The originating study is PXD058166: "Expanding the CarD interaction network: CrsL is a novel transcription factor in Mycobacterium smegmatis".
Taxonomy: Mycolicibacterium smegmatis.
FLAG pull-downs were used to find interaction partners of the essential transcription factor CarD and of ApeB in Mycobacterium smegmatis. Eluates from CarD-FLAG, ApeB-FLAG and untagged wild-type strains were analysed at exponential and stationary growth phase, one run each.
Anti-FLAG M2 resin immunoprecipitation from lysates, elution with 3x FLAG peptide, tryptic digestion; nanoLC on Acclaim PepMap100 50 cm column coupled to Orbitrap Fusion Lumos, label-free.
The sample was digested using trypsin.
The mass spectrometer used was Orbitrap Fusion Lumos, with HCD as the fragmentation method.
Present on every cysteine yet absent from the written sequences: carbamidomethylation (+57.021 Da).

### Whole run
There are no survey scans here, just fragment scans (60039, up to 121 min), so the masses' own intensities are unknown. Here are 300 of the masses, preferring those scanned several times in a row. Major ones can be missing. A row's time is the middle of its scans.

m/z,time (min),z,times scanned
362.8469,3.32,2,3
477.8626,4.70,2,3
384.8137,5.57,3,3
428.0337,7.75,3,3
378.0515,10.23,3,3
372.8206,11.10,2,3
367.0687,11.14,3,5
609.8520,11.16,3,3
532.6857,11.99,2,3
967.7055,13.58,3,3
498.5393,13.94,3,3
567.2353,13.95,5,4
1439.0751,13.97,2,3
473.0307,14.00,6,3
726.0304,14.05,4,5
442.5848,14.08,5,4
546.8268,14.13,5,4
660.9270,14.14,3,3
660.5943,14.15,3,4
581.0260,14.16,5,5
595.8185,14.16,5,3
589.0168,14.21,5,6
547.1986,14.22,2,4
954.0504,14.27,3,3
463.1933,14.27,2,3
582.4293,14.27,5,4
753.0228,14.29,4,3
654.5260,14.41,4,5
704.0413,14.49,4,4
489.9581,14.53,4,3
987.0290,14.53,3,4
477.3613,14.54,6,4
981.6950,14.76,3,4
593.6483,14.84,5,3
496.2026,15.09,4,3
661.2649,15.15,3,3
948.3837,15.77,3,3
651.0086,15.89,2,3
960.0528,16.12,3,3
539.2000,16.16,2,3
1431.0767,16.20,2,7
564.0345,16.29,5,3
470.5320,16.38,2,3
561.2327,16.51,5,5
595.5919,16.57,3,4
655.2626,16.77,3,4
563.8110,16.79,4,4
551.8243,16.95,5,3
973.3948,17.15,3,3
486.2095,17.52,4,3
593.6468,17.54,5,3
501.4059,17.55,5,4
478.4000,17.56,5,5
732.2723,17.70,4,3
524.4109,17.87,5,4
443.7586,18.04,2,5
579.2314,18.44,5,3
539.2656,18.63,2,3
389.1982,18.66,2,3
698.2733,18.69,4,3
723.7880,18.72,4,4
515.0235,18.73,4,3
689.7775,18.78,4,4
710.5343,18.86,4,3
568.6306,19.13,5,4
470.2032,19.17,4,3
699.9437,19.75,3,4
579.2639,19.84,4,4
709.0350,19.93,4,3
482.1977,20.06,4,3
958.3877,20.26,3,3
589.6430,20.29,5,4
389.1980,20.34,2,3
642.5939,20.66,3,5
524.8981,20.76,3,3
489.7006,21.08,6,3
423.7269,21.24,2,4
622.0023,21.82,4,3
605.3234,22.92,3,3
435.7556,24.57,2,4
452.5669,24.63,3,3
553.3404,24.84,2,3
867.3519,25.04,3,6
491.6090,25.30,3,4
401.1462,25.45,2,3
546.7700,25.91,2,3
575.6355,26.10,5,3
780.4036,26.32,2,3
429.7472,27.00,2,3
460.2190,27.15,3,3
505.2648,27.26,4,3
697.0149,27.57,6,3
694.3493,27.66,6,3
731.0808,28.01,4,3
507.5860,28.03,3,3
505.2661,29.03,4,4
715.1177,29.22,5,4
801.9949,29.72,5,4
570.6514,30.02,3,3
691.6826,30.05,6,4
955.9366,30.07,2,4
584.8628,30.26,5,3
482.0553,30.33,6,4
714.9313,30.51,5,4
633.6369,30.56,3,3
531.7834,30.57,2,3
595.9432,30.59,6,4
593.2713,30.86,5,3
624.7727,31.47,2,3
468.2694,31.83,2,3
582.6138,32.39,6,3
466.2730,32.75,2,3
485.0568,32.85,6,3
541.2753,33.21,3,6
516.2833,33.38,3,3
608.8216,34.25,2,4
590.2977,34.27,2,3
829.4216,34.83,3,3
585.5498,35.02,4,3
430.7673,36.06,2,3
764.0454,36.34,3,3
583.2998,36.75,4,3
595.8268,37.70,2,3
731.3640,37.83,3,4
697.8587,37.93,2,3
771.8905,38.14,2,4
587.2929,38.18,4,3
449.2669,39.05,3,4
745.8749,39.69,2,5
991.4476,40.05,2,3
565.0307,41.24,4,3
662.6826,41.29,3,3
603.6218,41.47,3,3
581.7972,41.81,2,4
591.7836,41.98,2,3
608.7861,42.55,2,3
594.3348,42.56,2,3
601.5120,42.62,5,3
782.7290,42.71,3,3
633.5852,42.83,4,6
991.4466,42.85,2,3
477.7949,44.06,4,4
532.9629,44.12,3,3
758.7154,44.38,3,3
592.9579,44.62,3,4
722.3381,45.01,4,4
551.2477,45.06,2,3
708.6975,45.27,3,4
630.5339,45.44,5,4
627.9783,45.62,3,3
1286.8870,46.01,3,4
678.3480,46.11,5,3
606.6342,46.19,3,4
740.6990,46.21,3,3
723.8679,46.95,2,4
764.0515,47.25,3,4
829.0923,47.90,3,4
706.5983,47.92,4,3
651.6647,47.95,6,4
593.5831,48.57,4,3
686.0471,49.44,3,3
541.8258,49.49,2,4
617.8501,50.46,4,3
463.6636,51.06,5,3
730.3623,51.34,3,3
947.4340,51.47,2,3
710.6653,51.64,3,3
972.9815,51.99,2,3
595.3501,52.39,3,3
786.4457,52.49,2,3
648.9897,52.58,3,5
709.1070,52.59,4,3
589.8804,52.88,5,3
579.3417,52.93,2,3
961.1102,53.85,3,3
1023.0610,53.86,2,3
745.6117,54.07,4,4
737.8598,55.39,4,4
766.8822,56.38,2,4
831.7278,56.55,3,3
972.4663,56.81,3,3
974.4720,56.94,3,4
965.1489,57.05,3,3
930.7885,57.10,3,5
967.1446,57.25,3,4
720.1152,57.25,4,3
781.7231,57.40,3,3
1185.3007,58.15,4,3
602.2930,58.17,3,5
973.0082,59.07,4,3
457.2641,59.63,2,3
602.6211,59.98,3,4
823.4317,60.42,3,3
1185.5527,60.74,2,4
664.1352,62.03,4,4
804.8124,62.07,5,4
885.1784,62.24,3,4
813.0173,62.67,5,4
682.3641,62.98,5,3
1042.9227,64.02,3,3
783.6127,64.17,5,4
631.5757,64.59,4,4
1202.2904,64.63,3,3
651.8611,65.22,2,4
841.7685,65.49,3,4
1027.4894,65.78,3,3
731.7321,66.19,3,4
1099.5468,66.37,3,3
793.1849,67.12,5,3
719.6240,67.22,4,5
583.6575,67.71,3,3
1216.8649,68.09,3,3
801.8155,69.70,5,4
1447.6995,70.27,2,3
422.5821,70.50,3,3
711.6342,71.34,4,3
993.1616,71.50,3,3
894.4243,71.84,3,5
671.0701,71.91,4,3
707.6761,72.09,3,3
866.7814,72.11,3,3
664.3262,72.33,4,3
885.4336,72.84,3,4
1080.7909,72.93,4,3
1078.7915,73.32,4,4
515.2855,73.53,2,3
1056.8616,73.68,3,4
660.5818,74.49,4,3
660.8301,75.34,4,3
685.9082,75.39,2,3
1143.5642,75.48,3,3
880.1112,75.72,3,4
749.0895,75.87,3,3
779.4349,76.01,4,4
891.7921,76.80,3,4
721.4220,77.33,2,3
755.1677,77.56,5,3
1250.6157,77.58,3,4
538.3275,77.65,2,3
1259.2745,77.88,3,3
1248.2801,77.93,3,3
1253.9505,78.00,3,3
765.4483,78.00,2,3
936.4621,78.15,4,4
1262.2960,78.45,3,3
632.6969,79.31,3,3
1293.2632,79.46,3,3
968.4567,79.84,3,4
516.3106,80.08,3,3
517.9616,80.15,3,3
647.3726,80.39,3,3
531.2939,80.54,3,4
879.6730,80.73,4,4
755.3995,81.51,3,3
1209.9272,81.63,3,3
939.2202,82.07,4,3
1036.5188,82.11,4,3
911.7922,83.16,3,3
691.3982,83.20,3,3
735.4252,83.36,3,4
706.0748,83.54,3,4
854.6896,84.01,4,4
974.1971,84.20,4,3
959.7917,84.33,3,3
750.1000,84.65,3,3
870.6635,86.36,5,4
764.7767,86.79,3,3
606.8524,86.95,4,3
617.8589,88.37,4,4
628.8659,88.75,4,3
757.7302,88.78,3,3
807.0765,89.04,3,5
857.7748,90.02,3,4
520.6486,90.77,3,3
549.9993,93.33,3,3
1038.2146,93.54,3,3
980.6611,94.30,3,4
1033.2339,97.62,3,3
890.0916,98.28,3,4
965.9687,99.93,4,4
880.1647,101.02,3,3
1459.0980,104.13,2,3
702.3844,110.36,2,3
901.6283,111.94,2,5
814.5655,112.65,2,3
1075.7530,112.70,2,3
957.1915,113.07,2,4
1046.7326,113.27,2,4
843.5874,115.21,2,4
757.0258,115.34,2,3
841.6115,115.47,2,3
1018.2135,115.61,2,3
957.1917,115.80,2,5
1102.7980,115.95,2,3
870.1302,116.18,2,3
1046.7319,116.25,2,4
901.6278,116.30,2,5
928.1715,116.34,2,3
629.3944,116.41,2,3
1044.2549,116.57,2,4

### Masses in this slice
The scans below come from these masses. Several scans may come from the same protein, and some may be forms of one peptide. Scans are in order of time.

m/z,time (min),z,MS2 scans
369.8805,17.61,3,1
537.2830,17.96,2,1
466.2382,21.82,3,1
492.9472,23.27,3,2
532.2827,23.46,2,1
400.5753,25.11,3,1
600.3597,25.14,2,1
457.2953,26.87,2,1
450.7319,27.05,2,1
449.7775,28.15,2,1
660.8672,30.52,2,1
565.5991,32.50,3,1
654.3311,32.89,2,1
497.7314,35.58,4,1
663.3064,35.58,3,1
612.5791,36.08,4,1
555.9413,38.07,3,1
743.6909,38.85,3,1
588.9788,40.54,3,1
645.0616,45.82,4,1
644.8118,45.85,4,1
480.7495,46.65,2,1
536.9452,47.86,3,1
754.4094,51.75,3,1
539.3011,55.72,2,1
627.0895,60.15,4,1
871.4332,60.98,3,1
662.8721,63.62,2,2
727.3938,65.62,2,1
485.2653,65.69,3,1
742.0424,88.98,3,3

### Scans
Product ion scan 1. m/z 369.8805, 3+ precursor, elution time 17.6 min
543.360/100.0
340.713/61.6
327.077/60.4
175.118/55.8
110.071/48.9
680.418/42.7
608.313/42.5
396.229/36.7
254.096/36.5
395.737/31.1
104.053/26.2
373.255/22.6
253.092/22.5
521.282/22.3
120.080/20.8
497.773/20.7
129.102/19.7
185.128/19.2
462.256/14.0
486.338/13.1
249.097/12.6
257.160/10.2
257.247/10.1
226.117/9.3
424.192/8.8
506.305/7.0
Ranking:
  LADQHGLVVR (prob. 0.99)
Peak labels:
mz,ion
110.071,H immonium
175.118,y1
185.128,b2
257.160,y2-17
340.713,y6(2+)
373.255,y3
396.229,y7-17(2+)
462.256,y8(2+)
486.338,y4
497.773,y9(2+)
543.360,y5
680.418,y6

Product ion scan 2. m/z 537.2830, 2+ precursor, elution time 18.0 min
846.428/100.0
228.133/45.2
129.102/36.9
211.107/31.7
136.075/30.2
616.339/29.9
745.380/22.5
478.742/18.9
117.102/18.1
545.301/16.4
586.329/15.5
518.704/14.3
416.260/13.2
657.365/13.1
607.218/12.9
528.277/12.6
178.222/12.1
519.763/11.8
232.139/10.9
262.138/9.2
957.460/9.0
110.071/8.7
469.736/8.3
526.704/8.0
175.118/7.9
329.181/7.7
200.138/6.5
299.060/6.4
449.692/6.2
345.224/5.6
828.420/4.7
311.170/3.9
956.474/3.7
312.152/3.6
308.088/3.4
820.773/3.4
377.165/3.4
Ranking:
  VQTEAEALGR (prob. 0.99)
Peak labels:
mz,ion
175.118,y1
200.138,a2
211.107,b2-17
228.133,b2
232.139,y2
311.170,b3-18
312.152,b3-17
329.181,b3
345.224,y3
416.260,y4
478.742,y9-18(2+)
528.277,parent-18(2+)
545.301,y5
616.339,y6
745.380,y7
828.420,y8-18
846.428,y8
956.474,y9-18
957.460,y9-17

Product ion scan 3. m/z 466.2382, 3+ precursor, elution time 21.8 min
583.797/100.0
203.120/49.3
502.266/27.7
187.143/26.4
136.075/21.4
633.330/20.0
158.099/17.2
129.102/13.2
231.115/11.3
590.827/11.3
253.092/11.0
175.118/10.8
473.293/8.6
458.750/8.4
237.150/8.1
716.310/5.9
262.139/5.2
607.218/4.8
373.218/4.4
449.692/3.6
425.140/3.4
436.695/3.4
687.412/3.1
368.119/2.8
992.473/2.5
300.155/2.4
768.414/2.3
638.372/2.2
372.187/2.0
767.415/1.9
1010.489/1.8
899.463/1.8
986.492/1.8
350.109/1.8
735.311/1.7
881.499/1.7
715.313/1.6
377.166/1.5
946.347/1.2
Ranking:
  MVYSTNLDAARR (prob. 0.99)
Peak labels:
mz,ion
136.075,Y immonium
175.118,y1
203.120,a2
231.115,b2
237.150,y4(2+)
300.155,internal LDA
458.750,y8(2+)
473.293,y4
502.266,y9(2+)
583.797,y10(2+)
633.330,y11(2+)
899.463,y8-17
986.492,y9-17

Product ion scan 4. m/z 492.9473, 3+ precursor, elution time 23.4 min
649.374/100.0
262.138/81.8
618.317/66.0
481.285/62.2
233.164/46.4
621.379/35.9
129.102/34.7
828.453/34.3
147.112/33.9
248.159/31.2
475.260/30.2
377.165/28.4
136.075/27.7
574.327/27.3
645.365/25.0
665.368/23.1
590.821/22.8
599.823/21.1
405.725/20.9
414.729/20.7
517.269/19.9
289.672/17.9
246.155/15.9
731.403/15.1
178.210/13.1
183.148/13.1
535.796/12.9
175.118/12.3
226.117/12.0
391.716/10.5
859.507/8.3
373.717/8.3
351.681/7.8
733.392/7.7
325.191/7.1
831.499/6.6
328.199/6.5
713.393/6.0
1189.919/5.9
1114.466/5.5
Ranking:
  RGPVAPAPLTAAEAR (prob. 0.99)
Peak labels:
mz,ion
175.118,y1
246.155,y2
289.672,b6(2+)
325.191,b7(2+)
373.717,b8(2+)
405.725,y8-18(2+)
414.729,y8(2+)
481.285,b5
517.269,y5
618.317,y6
621.379,a7
649.374,b7
713.393,y7-18
731.403,y7
828.453,y8
859.507,b9

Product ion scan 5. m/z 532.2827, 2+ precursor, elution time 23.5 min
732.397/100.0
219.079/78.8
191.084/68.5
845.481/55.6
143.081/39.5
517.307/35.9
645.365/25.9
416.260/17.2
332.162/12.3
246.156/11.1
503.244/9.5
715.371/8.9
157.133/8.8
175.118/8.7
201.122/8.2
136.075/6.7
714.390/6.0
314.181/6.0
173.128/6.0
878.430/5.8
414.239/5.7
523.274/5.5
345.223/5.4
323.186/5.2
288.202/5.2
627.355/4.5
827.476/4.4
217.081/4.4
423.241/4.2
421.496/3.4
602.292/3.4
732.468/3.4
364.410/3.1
Ranking:
  SMLSQTAVAR (prob. 0.99)
Peak labels:
mz,ion
173.128,internal LS-28
175.118,y1
191.084,a2
201.122,internal LS
219.079,b2
246.156,y2
314.181,y6-18(2+)
323.186,y6(2+)
332.162,b3
345.223,y3
414.239,y8-18(2+)
416.260,y4
423.241,y8(2+)
517.307,y5
523.274,parent-18(2+)
627.355,y6-18
645.365,y6
714.390,y7-18
715.371,y7-17
732.397,y7
827.476,y8-18
845.481,y8

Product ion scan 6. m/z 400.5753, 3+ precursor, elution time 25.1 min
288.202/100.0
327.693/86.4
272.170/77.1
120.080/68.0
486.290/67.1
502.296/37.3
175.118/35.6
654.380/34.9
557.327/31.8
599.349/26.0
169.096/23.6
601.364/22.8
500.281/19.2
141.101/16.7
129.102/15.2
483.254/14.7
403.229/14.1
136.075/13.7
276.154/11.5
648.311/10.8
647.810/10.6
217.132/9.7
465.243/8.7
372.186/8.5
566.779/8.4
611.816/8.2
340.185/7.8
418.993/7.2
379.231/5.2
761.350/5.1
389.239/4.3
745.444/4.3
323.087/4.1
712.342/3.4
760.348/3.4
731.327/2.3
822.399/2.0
Ranking:
  KVGTNVVVDLR (prob. 0.99)
Peak labels:
mz,ion
175.118,y1
288.202,y2
372.186,internal VGTN
403.229,y3
483.254,b5-17
500.281,b5
502.296,y4
599.349,b6
601.364,y5

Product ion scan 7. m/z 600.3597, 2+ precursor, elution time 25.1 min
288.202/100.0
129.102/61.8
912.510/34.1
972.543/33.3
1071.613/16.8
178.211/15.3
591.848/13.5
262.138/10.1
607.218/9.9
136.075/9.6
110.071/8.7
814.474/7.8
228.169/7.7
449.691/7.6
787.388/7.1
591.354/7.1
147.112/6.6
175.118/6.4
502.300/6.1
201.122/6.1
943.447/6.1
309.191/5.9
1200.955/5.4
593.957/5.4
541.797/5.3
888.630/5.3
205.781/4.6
Same neutral mass as scan 6, at another charge and at about the same time. The peaks in common include scan 6's y1, y2 and y4.
Ranking:
  KVGTNVVVDLR (prob. 0.99)
Peak labels:
mz,ion
175.118,y1
228.169,b2
288.202,y2
502.300,y4
591.354,parent-18(2+)
591.848,parent-17(2+)
814.474,y7
912.510,b9
972.543,y9
1071.613,y10

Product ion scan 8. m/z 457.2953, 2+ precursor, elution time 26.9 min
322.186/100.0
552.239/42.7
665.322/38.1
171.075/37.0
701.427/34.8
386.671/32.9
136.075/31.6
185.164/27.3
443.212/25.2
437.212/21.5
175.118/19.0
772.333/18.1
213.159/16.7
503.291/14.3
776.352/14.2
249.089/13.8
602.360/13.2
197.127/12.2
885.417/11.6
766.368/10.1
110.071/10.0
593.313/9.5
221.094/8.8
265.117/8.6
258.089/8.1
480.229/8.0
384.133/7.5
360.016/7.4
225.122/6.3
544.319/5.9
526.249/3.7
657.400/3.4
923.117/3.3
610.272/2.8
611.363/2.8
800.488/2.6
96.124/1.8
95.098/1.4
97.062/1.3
Ranking:
  LVVGLAVSR (prob. 0.75)
  other (prob. 0.25)
Peak labels:
mz,ion
175.118,y1
185.164,a2
213.159,b2
602.360,y6
701.427,y7
800.488,y8

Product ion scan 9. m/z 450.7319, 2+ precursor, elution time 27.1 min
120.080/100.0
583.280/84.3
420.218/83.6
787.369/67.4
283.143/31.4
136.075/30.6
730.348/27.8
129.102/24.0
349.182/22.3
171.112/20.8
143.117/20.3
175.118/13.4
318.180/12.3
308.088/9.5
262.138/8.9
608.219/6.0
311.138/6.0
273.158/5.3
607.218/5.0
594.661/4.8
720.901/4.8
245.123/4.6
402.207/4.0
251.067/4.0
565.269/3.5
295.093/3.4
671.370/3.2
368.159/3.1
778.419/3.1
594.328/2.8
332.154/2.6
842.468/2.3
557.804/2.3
Ranking:
  LGFYASSR (prob. 0.99)
Peak labels:
mz,ion
120.080,F immonium
136.075,Y immonium
143.117,a2
171.112,b2
175.118,y1
245.123,y2-17
283.143,internal FY-28
311.138,internal FY
318.180,b3
332.154,y3-17
349.182,y3
368.159,internal GFY
402.207,y4-18
420.218,y4
565.269,y5-18
583.280,y5
730.348,y6
787.369,y7

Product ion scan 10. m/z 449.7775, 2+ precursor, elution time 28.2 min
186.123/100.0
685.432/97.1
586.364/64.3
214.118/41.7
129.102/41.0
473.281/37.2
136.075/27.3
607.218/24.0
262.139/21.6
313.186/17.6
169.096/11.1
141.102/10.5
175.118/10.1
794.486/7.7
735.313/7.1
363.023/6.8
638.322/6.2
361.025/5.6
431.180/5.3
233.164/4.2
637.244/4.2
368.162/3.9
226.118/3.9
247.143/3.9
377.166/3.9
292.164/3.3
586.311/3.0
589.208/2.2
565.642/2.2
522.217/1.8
Ranking:
  NVVLGQIR (prob. 0.95)
Peak labels:
mz,ion
175.118,y1
186.123,a2
214.118,b2
313.186,b3
473.281,y4
586.364,y5
685.432,y6

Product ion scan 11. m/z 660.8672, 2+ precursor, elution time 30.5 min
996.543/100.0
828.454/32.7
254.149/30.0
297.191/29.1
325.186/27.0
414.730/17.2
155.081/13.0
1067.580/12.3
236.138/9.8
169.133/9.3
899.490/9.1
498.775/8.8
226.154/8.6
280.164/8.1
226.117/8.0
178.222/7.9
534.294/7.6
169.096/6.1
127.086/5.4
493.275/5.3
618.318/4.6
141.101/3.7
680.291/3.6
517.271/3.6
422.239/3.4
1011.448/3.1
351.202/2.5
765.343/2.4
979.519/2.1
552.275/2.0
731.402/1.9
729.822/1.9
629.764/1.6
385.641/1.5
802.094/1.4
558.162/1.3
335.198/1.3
Against scan 4, this peptide measures about 156.10 Da lighter. The peaks in common include that scan's y5, y6, y7, y8 and y8(2+). Moved by the same mass: scan 4's b5 to 325.186 (b4 here), b7 to 493.275 (b6 here).
Ranking:
  GPVAPAPLTAAEAR (prob. 0.99)
Peak labels:
mz,ion
127.086,a2
141.101,internal AP-28
155.081,b2
169.096,internal AP
226.154,a3
236.138,b3-18
254.149,b3
297.191,a4
325.186,b4
414.730,y8(2+)
422.239,b5
493.275,b6
498.775,y10(2+)
517.271,y5
534.294,y11(2+)
618.318,y6
731.402,y7
828.454,y8
899.490,y9
979.519,y10-17
996.543,y10
1067.580,y11

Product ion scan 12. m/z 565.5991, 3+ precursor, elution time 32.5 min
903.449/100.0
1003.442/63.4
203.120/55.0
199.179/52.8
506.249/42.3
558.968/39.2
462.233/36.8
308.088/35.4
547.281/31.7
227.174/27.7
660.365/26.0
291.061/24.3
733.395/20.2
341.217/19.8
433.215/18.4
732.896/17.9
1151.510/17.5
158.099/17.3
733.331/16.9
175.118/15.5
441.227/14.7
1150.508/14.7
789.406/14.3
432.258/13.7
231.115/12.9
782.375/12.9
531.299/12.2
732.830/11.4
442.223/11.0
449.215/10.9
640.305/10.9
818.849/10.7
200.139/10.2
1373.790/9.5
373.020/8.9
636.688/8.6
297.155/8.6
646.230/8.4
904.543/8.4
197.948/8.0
Ranking:
  MVDAKFPDNTEGGWK (prob. 0.90)
Peak labels:
mz,ion
203.120,a2
231.115,b2
462.233,internal DAKF
732.830,y13(2+)
733.331,y13(2+) M+1
782.375,y14(2+)
789.406,b7
1003.442,y9
1150.508,y10
1151.510,y10 M+1

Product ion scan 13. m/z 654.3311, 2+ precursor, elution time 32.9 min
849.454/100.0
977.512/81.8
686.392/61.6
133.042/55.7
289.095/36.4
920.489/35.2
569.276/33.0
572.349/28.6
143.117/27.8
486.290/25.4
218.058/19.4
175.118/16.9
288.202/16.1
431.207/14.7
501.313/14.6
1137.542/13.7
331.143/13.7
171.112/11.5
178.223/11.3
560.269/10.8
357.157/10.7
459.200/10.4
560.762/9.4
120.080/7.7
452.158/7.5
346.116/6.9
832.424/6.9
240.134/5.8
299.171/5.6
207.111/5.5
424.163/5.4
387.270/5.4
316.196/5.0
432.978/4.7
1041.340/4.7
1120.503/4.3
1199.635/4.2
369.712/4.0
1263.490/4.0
Ranking:
  GLCGAYNANVLR (prob. 0.99)
Peak labels:
mz,ion
133.042,C(cam) immonium
143.117,a2
171.112,b2
175.118,y1
218.058,internal CG
288.202,y2
289.095,internal CGA
331.143,b3
387.270,y3
431.207,a5
452.158,internal CGAY
459.200,b5
501.313,y4
560.762,y10-17(2+)
569.276,y10(2+)
572.349,y5
686.392,y6
832.424,y7-17
849.454,y7
920.489,y8
977.512,y9
1137.542,y10

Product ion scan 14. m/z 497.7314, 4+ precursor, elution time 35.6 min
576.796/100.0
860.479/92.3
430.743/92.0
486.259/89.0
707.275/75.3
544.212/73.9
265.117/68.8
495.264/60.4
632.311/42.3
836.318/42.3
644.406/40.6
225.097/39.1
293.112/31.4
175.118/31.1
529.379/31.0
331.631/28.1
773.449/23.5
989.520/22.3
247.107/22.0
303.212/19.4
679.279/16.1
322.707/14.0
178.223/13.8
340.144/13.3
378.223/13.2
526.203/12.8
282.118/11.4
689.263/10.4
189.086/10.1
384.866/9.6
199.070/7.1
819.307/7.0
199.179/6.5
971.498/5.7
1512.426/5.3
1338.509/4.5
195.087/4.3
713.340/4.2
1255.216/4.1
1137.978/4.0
Ranking:
  SHGFDYEYESEDLLKR (prob. 0.99)
Peak labels:
mz,ion
175.118,y1
195.087,internal HG
225.097,b2
265.117,internal YE-28
282.118,b3
293.112,internal YE
303.212,y2
322.707,y5(2+)
378.223,y6-18(2+)
384.866,y9(3+)
430.743,y7(2+)
486.259,y8-18(2+)
495.264,y8(2+)
526.203,b5-18
529.379,y4
544.212,b5
576.796,y9(2+)
632.311,y10-18(2+)
644.406,y5
679.279,a6
689.263,b6-18
707.275,b6
773.449,y6
836.318,b7
860.479,y7
989.520,y8

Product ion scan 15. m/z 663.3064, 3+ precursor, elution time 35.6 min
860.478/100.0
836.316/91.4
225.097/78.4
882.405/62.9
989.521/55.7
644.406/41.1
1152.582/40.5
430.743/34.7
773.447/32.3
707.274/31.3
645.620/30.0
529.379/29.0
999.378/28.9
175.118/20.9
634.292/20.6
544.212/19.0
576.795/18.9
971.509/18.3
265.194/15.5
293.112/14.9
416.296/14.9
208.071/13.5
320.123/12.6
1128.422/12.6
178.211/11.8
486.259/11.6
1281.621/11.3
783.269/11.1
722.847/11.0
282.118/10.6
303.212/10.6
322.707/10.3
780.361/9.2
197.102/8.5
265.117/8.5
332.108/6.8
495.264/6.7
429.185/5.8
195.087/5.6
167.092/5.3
Same neutral mass as scan 14, in a different charge state and at about the same time. Shared peaks include scan 14's y5, y5(2+), y6, y7, y7(2+), y8, y8(2+) and y9(2+).
Ranking:
  SHGFDYEYESEDLLKR (prob. 0.99)
Peak labels:
mz,ion
167.092,internal HG-28
175.118,y1
195.087,internal HG
197.102,a2
225.097,b2
265.117,internal YE-28
265.194,y4(2+)
282.118,b3
293.112,internal YE
303.212,y2
320.123,internal GFD
322.707,y5(2+)
332.108,internal SED
416.296,y3
429.185,b4
430.743,y7(2+)
486.259,y8-18(2+)
495.264,y8(2+)
529.379,y4
544.212,b5
576.795,y9(2+)
634.292,y15(3+)
644.406,y5
707.274,b6
722.847,y11(2+)
773.447,y6
780.361,y12(2+)
836.316,b7
860.478,y7
882.405,y14(2+)
971.509,y8-18
989.521,y8
999.378,b8
1128.422,b9
1152.582,y9
1281.621,y10

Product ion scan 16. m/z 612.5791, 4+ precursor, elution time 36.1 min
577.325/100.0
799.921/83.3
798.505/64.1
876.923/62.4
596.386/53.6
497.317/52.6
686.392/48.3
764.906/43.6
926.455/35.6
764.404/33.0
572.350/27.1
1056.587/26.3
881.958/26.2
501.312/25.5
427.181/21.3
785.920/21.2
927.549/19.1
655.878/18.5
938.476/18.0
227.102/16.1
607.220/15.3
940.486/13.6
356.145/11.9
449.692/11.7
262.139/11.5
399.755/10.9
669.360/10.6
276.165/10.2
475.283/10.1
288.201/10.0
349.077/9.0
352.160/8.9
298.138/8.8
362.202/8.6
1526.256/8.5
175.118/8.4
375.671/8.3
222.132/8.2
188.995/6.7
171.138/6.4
Relative to scan 13, this peptide measures about 1139.64 Da heavier. The peaks in common include scan 13's y1, y2, y4, y5 and y6.
Ranking:
  RAGVLVVSSDRGLCGAYNANVLR (prob. 0.99)
Peak labels:
mz,ion
175.118,y1
288.201,y2
497.317,b5
501.312,y4
572.350,y5
596.386,b6
655.878,b13(2+)
669.360,y6-17
686.392,y6
764.404,b15(2+)
764.906,b15(2+) M+1
799.921,b16(2+)
876.923,y16(2+)
926.455,y17(2+)
938.476,b18(2+)
Probably mixed in: APEEPLLIGSAK, charge 2, m/z 612.84; its peaks: b3 298.138, y4 362.202, b4 427.181, y5 475.283, y8 798.505, y9 927.549, y10 1056.587

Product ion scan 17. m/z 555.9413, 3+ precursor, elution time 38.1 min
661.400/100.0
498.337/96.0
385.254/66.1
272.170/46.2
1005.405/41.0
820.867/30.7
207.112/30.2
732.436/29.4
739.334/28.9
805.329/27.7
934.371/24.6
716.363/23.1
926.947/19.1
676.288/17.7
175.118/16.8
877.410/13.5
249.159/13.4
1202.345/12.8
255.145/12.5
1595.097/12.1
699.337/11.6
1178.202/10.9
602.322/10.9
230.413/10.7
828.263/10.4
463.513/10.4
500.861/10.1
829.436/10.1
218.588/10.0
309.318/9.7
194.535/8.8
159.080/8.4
Ranking:
  ERMMAGEEAYLLPR (prob. 0.99)
Peak labels:
mz,ion
175.118,y1
255.145,y2-17
272.170,y2
385.254,y3
498.337,y4
661.400,y5
676.288,b6
732.436,y6
805.329,b7
934.371,b8
1005.405,b9

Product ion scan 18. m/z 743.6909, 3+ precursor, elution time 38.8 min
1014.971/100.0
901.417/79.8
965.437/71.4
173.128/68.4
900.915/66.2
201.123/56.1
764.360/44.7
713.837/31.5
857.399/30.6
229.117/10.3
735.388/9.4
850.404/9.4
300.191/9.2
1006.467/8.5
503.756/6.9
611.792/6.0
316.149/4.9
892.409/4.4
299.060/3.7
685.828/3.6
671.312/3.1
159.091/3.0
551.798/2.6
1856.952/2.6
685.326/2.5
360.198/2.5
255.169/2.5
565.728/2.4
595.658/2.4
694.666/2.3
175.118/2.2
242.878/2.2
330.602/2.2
Ranking:
  TVVESWTGFSERPTYENAR (prob. 0.99)
Peak labels:
mz,ion
159.091,W immonium
173.128,a2
175.118,y1
201.123,b2
229.117,internal VE
300.191,b3
316.149,internal VES
360.198,y3
503.756,y8(2+)
611.792,y10(2+)
685.326,y11(2+)
685.828,y11(2+) M+1
713.837,y12(2+)
764.360,y13(2+)
850.404,y7
857.399,y14(2+)
892.409,y15-17(2+)
900.915,y15(2+)
901.417,y15(2+) M+1
965.437,y16(2+)
1014.971,y17(2+)

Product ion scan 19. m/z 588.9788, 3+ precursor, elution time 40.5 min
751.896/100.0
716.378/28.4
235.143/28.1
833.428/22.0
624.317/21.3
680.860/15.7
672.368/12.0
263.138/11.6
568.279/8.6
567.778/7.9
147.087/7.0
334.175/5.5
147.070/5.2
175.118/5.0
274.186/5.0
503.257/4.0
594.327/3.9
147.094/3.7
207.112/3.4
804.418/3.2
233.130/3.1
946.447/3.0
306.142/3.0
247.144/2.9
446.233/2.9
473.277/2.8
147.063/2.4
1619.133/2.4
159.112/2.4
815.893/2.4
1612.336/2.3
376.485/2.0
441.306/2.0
Ranking:
  VYAALLEAAASESASRR (prob. 0.99)
Peak labels:
mz,ion
175.118,y1
235.143,a2
263.138,b2
306.142,internal YAA
334.175,b3
503.257,y10(2+)
567.778,y11(2+)
568.279,y11(2+) M+1
624.317,y12(2+)
680.860,y13(2+)
716.378,y14(2+)
751.896,y15(2+)
833.428,y16(2+)

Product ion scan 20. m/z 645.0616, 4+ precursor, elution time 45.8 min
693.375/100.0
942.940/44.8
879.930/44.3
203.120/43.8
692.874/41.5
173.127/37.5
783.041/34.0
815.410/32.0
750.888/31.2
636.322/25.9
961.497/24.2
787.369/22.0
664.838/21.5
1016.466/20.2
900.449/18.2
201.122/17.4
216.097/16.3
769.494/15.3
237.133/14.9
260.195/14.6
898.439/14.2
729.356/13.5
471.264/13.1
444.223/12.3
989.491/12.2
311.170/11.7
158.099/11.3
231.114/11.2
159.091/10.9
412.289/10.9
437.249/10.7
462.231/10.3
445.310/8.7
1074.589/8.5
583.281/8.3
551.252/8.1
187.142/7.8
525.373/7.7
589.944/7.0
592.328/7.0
Ranking:
  MVDAKFPDNTEGGWKLGFYASSR at M+1 (prob. 0.90)
Peak labels:
mz,ion
159.091,W immonium
203.120,a2
231.114,b2
462.231,internal DAKF
551.252,b10-18(2+)
583.281,y5
636.322,y11(2+)
664.838,y12(2+)
729.356,y13(2+)
787.369,y7
900.449,y8
942.940,y17(2+)
1016.466,y18(2+)

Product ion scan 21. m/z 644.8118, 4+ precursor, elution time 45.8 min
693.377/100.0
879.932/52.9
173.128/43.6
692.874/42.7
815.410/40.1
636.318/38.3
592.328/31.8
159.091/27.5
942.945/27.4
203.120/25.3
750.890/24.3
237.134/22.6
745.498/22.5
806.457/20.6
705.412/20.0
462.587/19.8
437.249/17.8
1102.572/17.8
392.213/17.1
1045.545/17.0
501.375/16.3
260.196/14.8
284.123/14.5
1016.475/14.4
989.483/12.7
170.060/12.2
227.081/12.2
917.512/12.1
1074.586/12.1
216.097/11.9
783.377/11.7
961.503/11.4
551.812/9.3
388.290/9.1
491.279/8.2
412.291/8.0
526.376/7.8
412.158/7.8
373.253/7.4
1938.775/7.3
Ranking:
  MVDAKFPDNTEGGWKLGFYASSR (prob. 0.40)
  other (prob. 0.60)
Peak labels:
mz,ion
159.091,W immonium
203.120,a2
636.318,y11(2+)
942.945,y17(2+)
1016.475,y18(2+)

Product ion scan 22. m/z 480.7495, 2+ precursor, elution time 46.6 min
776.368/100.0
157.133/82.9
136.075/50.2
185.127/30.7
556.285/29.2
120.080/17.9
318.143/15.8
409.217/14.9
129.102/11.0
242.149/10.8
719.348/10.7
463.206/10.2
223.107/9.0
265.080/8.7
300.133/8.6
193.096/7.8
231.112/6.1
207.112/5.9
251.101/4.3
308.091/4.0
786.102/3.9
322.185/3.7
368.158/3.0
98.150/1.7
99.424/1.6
Ranking:
  ALGYFSFR (prob. 0.99)
Peak labels:
mz,ion
120.080,F immonium
136.075,Y immonium
157.133,a2
185.127,b2
242.149,b3
322.185,y2
368.158,internal GYF
409.217,y3
556.285,y4
719.348,y5
776.368,y6

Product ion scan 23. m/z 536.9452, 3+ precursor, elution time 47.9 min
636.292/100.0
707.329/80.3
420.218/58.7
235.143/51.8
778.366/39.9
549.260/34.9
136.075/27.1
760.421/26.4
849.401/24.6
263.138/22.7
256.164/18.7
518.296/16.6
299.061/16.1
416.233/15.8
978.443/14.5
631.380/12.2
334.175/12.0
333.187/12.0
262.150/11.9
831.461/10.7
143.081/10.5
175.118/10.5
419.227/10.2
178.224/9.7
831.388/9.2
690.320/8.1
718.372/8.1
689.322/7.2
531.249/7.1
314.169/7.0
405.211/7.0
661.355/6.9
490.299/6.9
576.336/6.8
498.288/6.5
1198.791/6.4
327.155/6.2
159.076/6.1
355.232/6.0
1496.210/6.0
Compared with scan 19, this peptide measures about 156.10 Da lighter. The peaks in common include that scan's b2, b3 and y1.
Ranking:
  VYAALLEAAASESASR (prob. 0.99)
Peak labels:
mz,ion
136.075,Y immonium
143.081,internal AA
159.076,internal AS
175.118,y1
235.143,a2
256.164,internal AAL
262.150,y2
263.138,b2
314.169,internal LEA
333.187,y3
334.175,b3
405.211,b4
419.227,internal YAAL
420.218,y4
490.299,a5
518.296,b5
531.249,y5-18
549.260,y5
631.380,b6
636.292,y6
689.322,y7-18
707.329,y7
760.421,b7
778.366,y8
831.388,y9-18
831.461,b8
849.401,y9
978.443,y10

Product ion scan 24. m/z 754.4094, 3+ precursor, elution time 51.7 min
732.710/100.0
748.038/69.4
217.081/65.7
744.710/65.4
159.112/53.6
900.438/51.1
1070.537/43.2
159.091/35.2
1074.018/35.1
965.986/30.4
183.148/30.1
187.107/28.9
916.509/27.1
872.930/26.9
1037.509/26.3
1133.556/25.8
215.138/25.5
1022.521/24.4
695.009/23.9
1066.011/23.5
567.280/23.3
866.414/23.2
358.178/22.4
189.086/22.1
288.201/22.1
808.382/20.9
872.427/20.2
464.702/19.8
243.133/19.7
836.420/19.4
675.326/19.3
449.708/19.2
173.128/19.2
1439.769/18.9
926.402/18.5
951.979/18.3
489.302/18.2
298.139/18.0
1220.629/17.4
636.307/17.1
Ranking:
  SIAEQGHLPAEVLDAAAVTIQK (prob. 0.60)
  other (prob. 0.40)
Peak labels:
mz,ion
173.128,a2
489.302,y4
567.280,b11(2+)
836.420,b8
916.509,y9
1133.556,b11

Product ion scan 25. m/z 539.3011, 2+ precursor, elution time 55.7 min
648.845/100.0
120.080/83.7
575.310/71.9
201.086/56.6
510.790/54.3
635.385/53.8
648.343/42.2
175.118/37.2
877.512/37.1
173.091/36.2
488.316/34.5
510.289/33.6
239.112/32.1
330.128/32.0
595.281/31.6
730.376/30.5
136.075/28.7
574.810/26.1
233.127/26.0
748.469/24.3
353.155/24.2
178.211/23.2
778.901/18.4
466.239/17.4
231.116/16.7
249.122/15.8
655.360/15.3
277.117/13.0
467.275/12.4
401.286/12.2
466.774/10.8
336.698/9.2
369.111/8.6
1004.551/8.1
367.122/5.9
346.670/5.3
Ranking:
  AEELFSLLR (prob. 0.99)
Peak labels:
mz,ion
120.080,F immonium
173.091,a2
175.118,y1
201.086,b2
330.128,b3
401.286,y3
488.316,y4
635.385,y5
748.469,y6
877.512,y7

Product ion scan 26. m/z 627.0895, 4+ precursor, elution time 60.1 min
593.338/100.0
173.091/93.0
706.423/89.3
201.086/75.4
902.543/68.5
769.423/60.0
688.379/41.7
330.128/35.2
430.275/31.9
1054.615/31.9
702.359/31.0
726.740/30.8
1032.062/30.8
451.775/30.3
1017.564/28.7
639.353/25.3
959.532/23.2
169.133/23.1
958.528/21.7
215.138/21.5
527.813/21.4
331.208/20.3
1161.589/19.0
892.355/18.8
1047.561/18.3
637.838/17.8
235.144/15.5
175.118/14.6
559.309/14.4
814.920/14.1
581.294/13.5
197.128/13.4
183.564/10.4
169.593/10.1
Compared with scan 25, the neutral mass is about 1427.74 Da heavier. Shared peaks include scan 25's b2, b3 and y1.
Ranking:
  AEELFSLLRDEGKDPVLYVVGR (prob. 0.99)
Peak labels:
mz,ion
169.133,internal PV-28
173.091,a2
175.118,y1
197.128,internal PV
201.086,b2
330.128,b3
331.208,y3
430.275,y4
451.775,y8(2+)
593.338,y5
639.353,y17(3+)
688.379,y18(3+)
706.423,y6
902.543,y8
958.528,y17(2+)
1017.564,y9
1032.062,y18(2+)

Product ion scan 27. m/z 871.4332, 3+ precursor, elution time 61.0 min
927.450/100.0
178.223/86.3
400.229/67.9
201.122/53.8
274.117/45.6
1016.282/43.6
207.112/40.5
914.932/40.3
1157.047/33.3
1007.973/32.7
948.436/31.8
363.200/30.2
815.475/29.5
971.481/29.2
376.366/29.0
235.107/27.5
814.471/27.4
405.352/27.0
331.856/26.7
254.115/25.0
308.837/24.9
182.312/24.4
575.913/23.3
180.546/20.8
Ranking:
  SLVDQQLSLIDELERNEDDPQR (prob. 0.60)
  other (prob. 0.40)
Peak labels:
mz,ion
201.122,b2
400.229,y3
914.932,y15(2+)
971.481,y16(2+)
1157.047,y19(2+)

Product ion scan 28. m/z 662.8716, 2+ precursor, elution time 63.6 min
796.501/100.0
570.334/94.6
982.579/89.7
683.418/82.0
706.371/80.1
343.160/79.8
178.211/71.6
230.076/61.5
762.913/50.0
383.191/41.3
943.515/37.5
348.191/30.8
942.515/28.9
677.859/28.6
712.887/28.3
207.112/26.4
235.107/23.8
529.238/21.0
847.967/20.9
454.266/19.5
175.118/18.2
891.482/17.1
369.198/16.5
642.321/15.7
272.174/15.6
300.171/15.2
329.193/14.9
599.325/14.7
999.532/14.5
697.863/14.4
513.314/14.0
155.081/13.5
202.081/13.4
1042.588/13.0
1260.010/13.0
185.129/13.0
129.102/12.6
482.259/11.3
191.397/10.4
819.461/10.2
Ranking:
  NDIWLLGAIGPR (prob. 0.99)
Peak labels:
mz,ion
155.081,internal GP
175.118,y1
185.129,internal AI
202.081,a2
230.076,b2
272.174,y2
300.171,internal IW
329.193,y3
343.160,b3
513.314,y5
529.238,b4
570.334,y6
642.321,b5
683.418,y7
796.501,y8
982.579,y9

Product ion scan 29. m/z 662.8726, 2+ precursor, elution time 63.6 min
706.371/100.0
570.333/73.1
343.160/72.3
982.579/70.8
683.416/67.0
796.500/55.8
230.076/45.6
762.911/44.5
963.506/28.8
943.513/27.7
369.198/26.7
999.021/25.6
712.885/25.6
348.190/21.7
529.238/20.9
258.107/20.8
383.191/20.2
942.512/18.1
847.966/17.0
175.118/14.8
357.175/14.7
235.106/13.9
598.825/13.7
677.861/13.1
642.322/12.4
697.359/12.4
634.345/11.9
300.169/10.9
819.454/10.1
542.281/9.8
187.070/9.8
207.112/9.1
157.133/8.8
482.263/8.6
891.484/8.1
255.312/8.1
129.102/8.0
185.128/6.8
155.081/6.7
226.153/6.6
Same precursor as scan 28 and at about the same time. Recurring here: that scan's b3, b4, b5, y1, y6, y7, y8 and y9.
Ranking:
  NDIWLLGAIGPR (prob. 0.99)
Peak labels:
mz,ion
155.081,internal GP
157.133,internal AI-28
175.118,y1
185.128,internal AI
230.076,b2
300.169,internal IW
343.160,b3
529.238,b4
570.333,y6
642.322,b5
683.416,y7
796.500,y8
982.579,y9

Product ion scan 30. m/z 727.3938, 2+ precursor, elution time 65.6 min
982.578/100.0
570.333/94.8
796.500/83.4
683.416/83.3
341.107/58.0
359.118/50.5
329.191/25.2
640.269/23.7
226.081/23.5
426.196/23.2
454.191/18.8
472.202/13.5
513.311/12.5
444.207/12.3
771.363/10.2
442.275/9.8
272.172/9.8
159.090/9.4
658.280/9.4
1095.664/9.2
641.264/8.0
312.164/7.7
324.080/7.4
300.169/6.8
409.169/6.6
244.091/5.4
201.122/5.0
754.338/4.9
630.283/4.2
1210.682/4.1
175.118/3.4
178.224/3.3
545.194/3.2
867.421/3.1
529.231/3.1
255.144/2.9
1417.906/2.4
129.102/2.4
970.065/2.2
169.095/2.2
Against scan 29, this peptide measures about 129.04 Da heavier. Recurring here: scan 29's y1, y6, y7, y8 and y9. Shifted by that mass: that scan's b2 to 359.118 (b3 here), b3 to 472.202 (b4 here), b4 to 658.280 (b5 here), b5 to 771.363 (b6 here).
Ranking:
  ENDIWLLGAIGPR (prob. 0.99)
Peak labels:
mz,ion
159.090,W immonium
175.118,y1
226.081,b2-18
244.091,b2
255.144,y2-17
272.172,y2
300.169,internal IW
312.164,y3-17
329.191,y3
341.107,b3-18
359.118,b3
442.275,y4
444.207,a4
454.191,b4-18
472.202,b4
513.311,y5
570.333,y6
630.283,a5
640.269,b5-18
658.280,b5
683.416,y7
754.338,b6-17
771.363,b6
796.500,y8
867.421,b7-17
982.578,y9
1095.664,y10
1210.682,y11

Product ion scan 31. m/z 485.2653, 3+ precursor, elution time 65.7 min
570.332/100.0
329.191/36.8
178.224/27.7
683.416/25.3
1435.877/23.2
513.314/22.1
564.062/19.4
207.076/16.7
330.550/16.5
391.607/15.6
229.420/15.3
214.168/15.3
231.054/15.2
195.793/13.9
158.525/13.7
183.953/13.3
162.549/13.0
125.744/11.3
The same neutral mass as scan 30, in a different charge state and at about the same time. Shared peaks include that scan's y3, y5, y6 and y7.
Ranking:
  ENDIWLLGAIGPR (prob. 0.90)
Peak labels:
mz,ion
329.191,y3
513.314,y5
570.332,y6
683.416,y7

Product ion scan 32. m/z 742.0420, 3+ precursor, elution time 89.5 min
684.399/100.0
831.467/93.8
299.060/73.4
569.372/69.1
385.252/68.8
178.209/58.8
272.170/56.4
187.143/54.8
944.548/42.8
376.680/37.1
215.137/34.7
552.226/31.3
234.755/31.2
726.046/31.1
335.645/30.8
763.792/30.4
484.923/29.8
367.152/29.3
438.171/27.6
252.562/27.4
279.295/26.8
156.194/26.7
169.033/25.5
Ranking:
  TLYSFEPDPETLFDALLPR (prob. 0.90)
Peak labels:
mz,ion
187.143,a2
215.137,b2
272.170,y2
385.252,y3
569.372,y5
684.399,y6
831.467,y7
944.548,y8

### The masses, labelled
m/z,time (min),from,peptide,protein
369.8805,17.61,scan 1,LADQHGLVVR,histidine kinase (I7G4G6)
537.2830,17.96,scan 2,VQTEAEALGR,histidine kinase (I7G4G6)
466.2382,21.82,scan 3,MVYSTNLDAARR,ttfA
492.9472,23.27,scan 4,RGPVAPAPLTAAEAR,Conserved transmembrane protein (I7GD66)
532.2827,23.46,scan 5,SMLSQTAVAR,atpG
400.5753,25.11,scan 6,KVGTNVVVDLR,ttfA
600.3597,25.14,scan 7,KVGTNVVVDLR,ttfA
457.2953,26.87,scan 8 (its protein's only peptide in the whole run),LVVGLAVSR (uncertain),"Thioesterase superfamily protein (A0QNQ6), if the peptide is right (rests on one peptide)"
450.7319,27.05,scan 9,LGFYASSR,Conserved transmembrane protein (I7GD66)
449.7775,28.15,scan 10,NVVLGQIR,ttfA
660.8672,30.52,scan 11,GPVAPAPLTAAEAR,Conserved transmembrane protein (I7GD66)
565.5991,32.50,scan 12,MVDAKFPDNTEGGWK,Conserved transmembrane protein (I7GD66)
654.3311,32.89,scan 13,GLCGAYNANVLR,atpG
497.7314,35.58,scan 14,SHGFDYEYESEDLLKR,ttfA
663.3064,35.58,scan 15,SHGFDYEYESEDLLKR,ttfA
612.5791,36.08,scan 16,RAGVLVVSSDRGLCGAYNANVLR,atpG
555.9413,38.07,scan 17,ERMMAGEEAYLLPR,Conserved transmembrane protein (I7GD66)
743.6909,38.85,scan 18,TVVESWTGFSERPTYENAR,atpG
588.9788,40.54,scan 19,VYAALLEAAASESASRR,atpG
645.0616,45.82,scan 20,MVDAKFPDNTEGGWKLGFYASSR at M+1,Conserved transmembrane protein (I7GD66)
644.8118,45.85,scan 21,MVDAKFPDNTEGGWKLGFYASSR (only a guess),"Conserved transmembrane protein (I7GD66), if the peptide is right"
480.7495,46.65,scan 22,ALGYFSFR,atpG
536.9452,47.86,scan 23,VYAALLEAAASESASR,atpG
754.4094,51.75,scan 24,SIAEQGHLPAEVLDAAAVTIQK (uncertain),"sucC, if the peptide is right"
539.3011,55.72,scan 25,AEELFSLLR,atpG
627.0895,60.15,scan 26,AEELFSLLRDEGKDPVLYVVGR,atpG
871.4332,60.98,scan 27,SLVDQQLSLIDELERNEDDPQR (uncertain),"histidine kinase (I7G4G6), if the peptide is right"
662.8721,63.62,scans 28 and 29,NDIWLLGAIGPR,ttfA
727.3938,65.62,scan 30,ENDIWLLGAIGPR,ttfA
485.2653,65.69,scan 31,ENDIWLLGAIGPR,ttfA
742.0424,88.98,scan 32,TLYSFEPDPETLFDALLPR,atpG

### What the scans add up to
- Scans 1 and 2: 2 peptides of histidine kinase (MSMEI_1598, I7G4G6). These scans cover residues 259-268 and 672-681 of its 1038 residues. Scan 27 may belong here too.
- Scans 3, 6, 7, 10, 14, 15, 28, 29, 30 and 31: 6 peptides of Trehalose monomycolate transport factor A (ttfA, A0QQF4). These scans cover residues 40-55, 71-78, 99-109 and 118-142 of its 278 residues.
- Scans 4, 9, 11, 12, 17 and 20: 6 peptides of Conserved transmembrane protein (MSMEI_4172, I7GD66). These scans cover residues 112-126, 157-170 and 241-263 of its 284 residues. Scan 21 may belong here too.
- Scans 5, 13, 16, 18, 19, 22, 23, 25, 26 and 32: 10 peptides of ATP synthase gamma chain (atpG, A0R201). These scans cover residues 76-98, 100-121, 123-130, 133-151, 192-201, 220-238 and 244-260 of its 307 residues.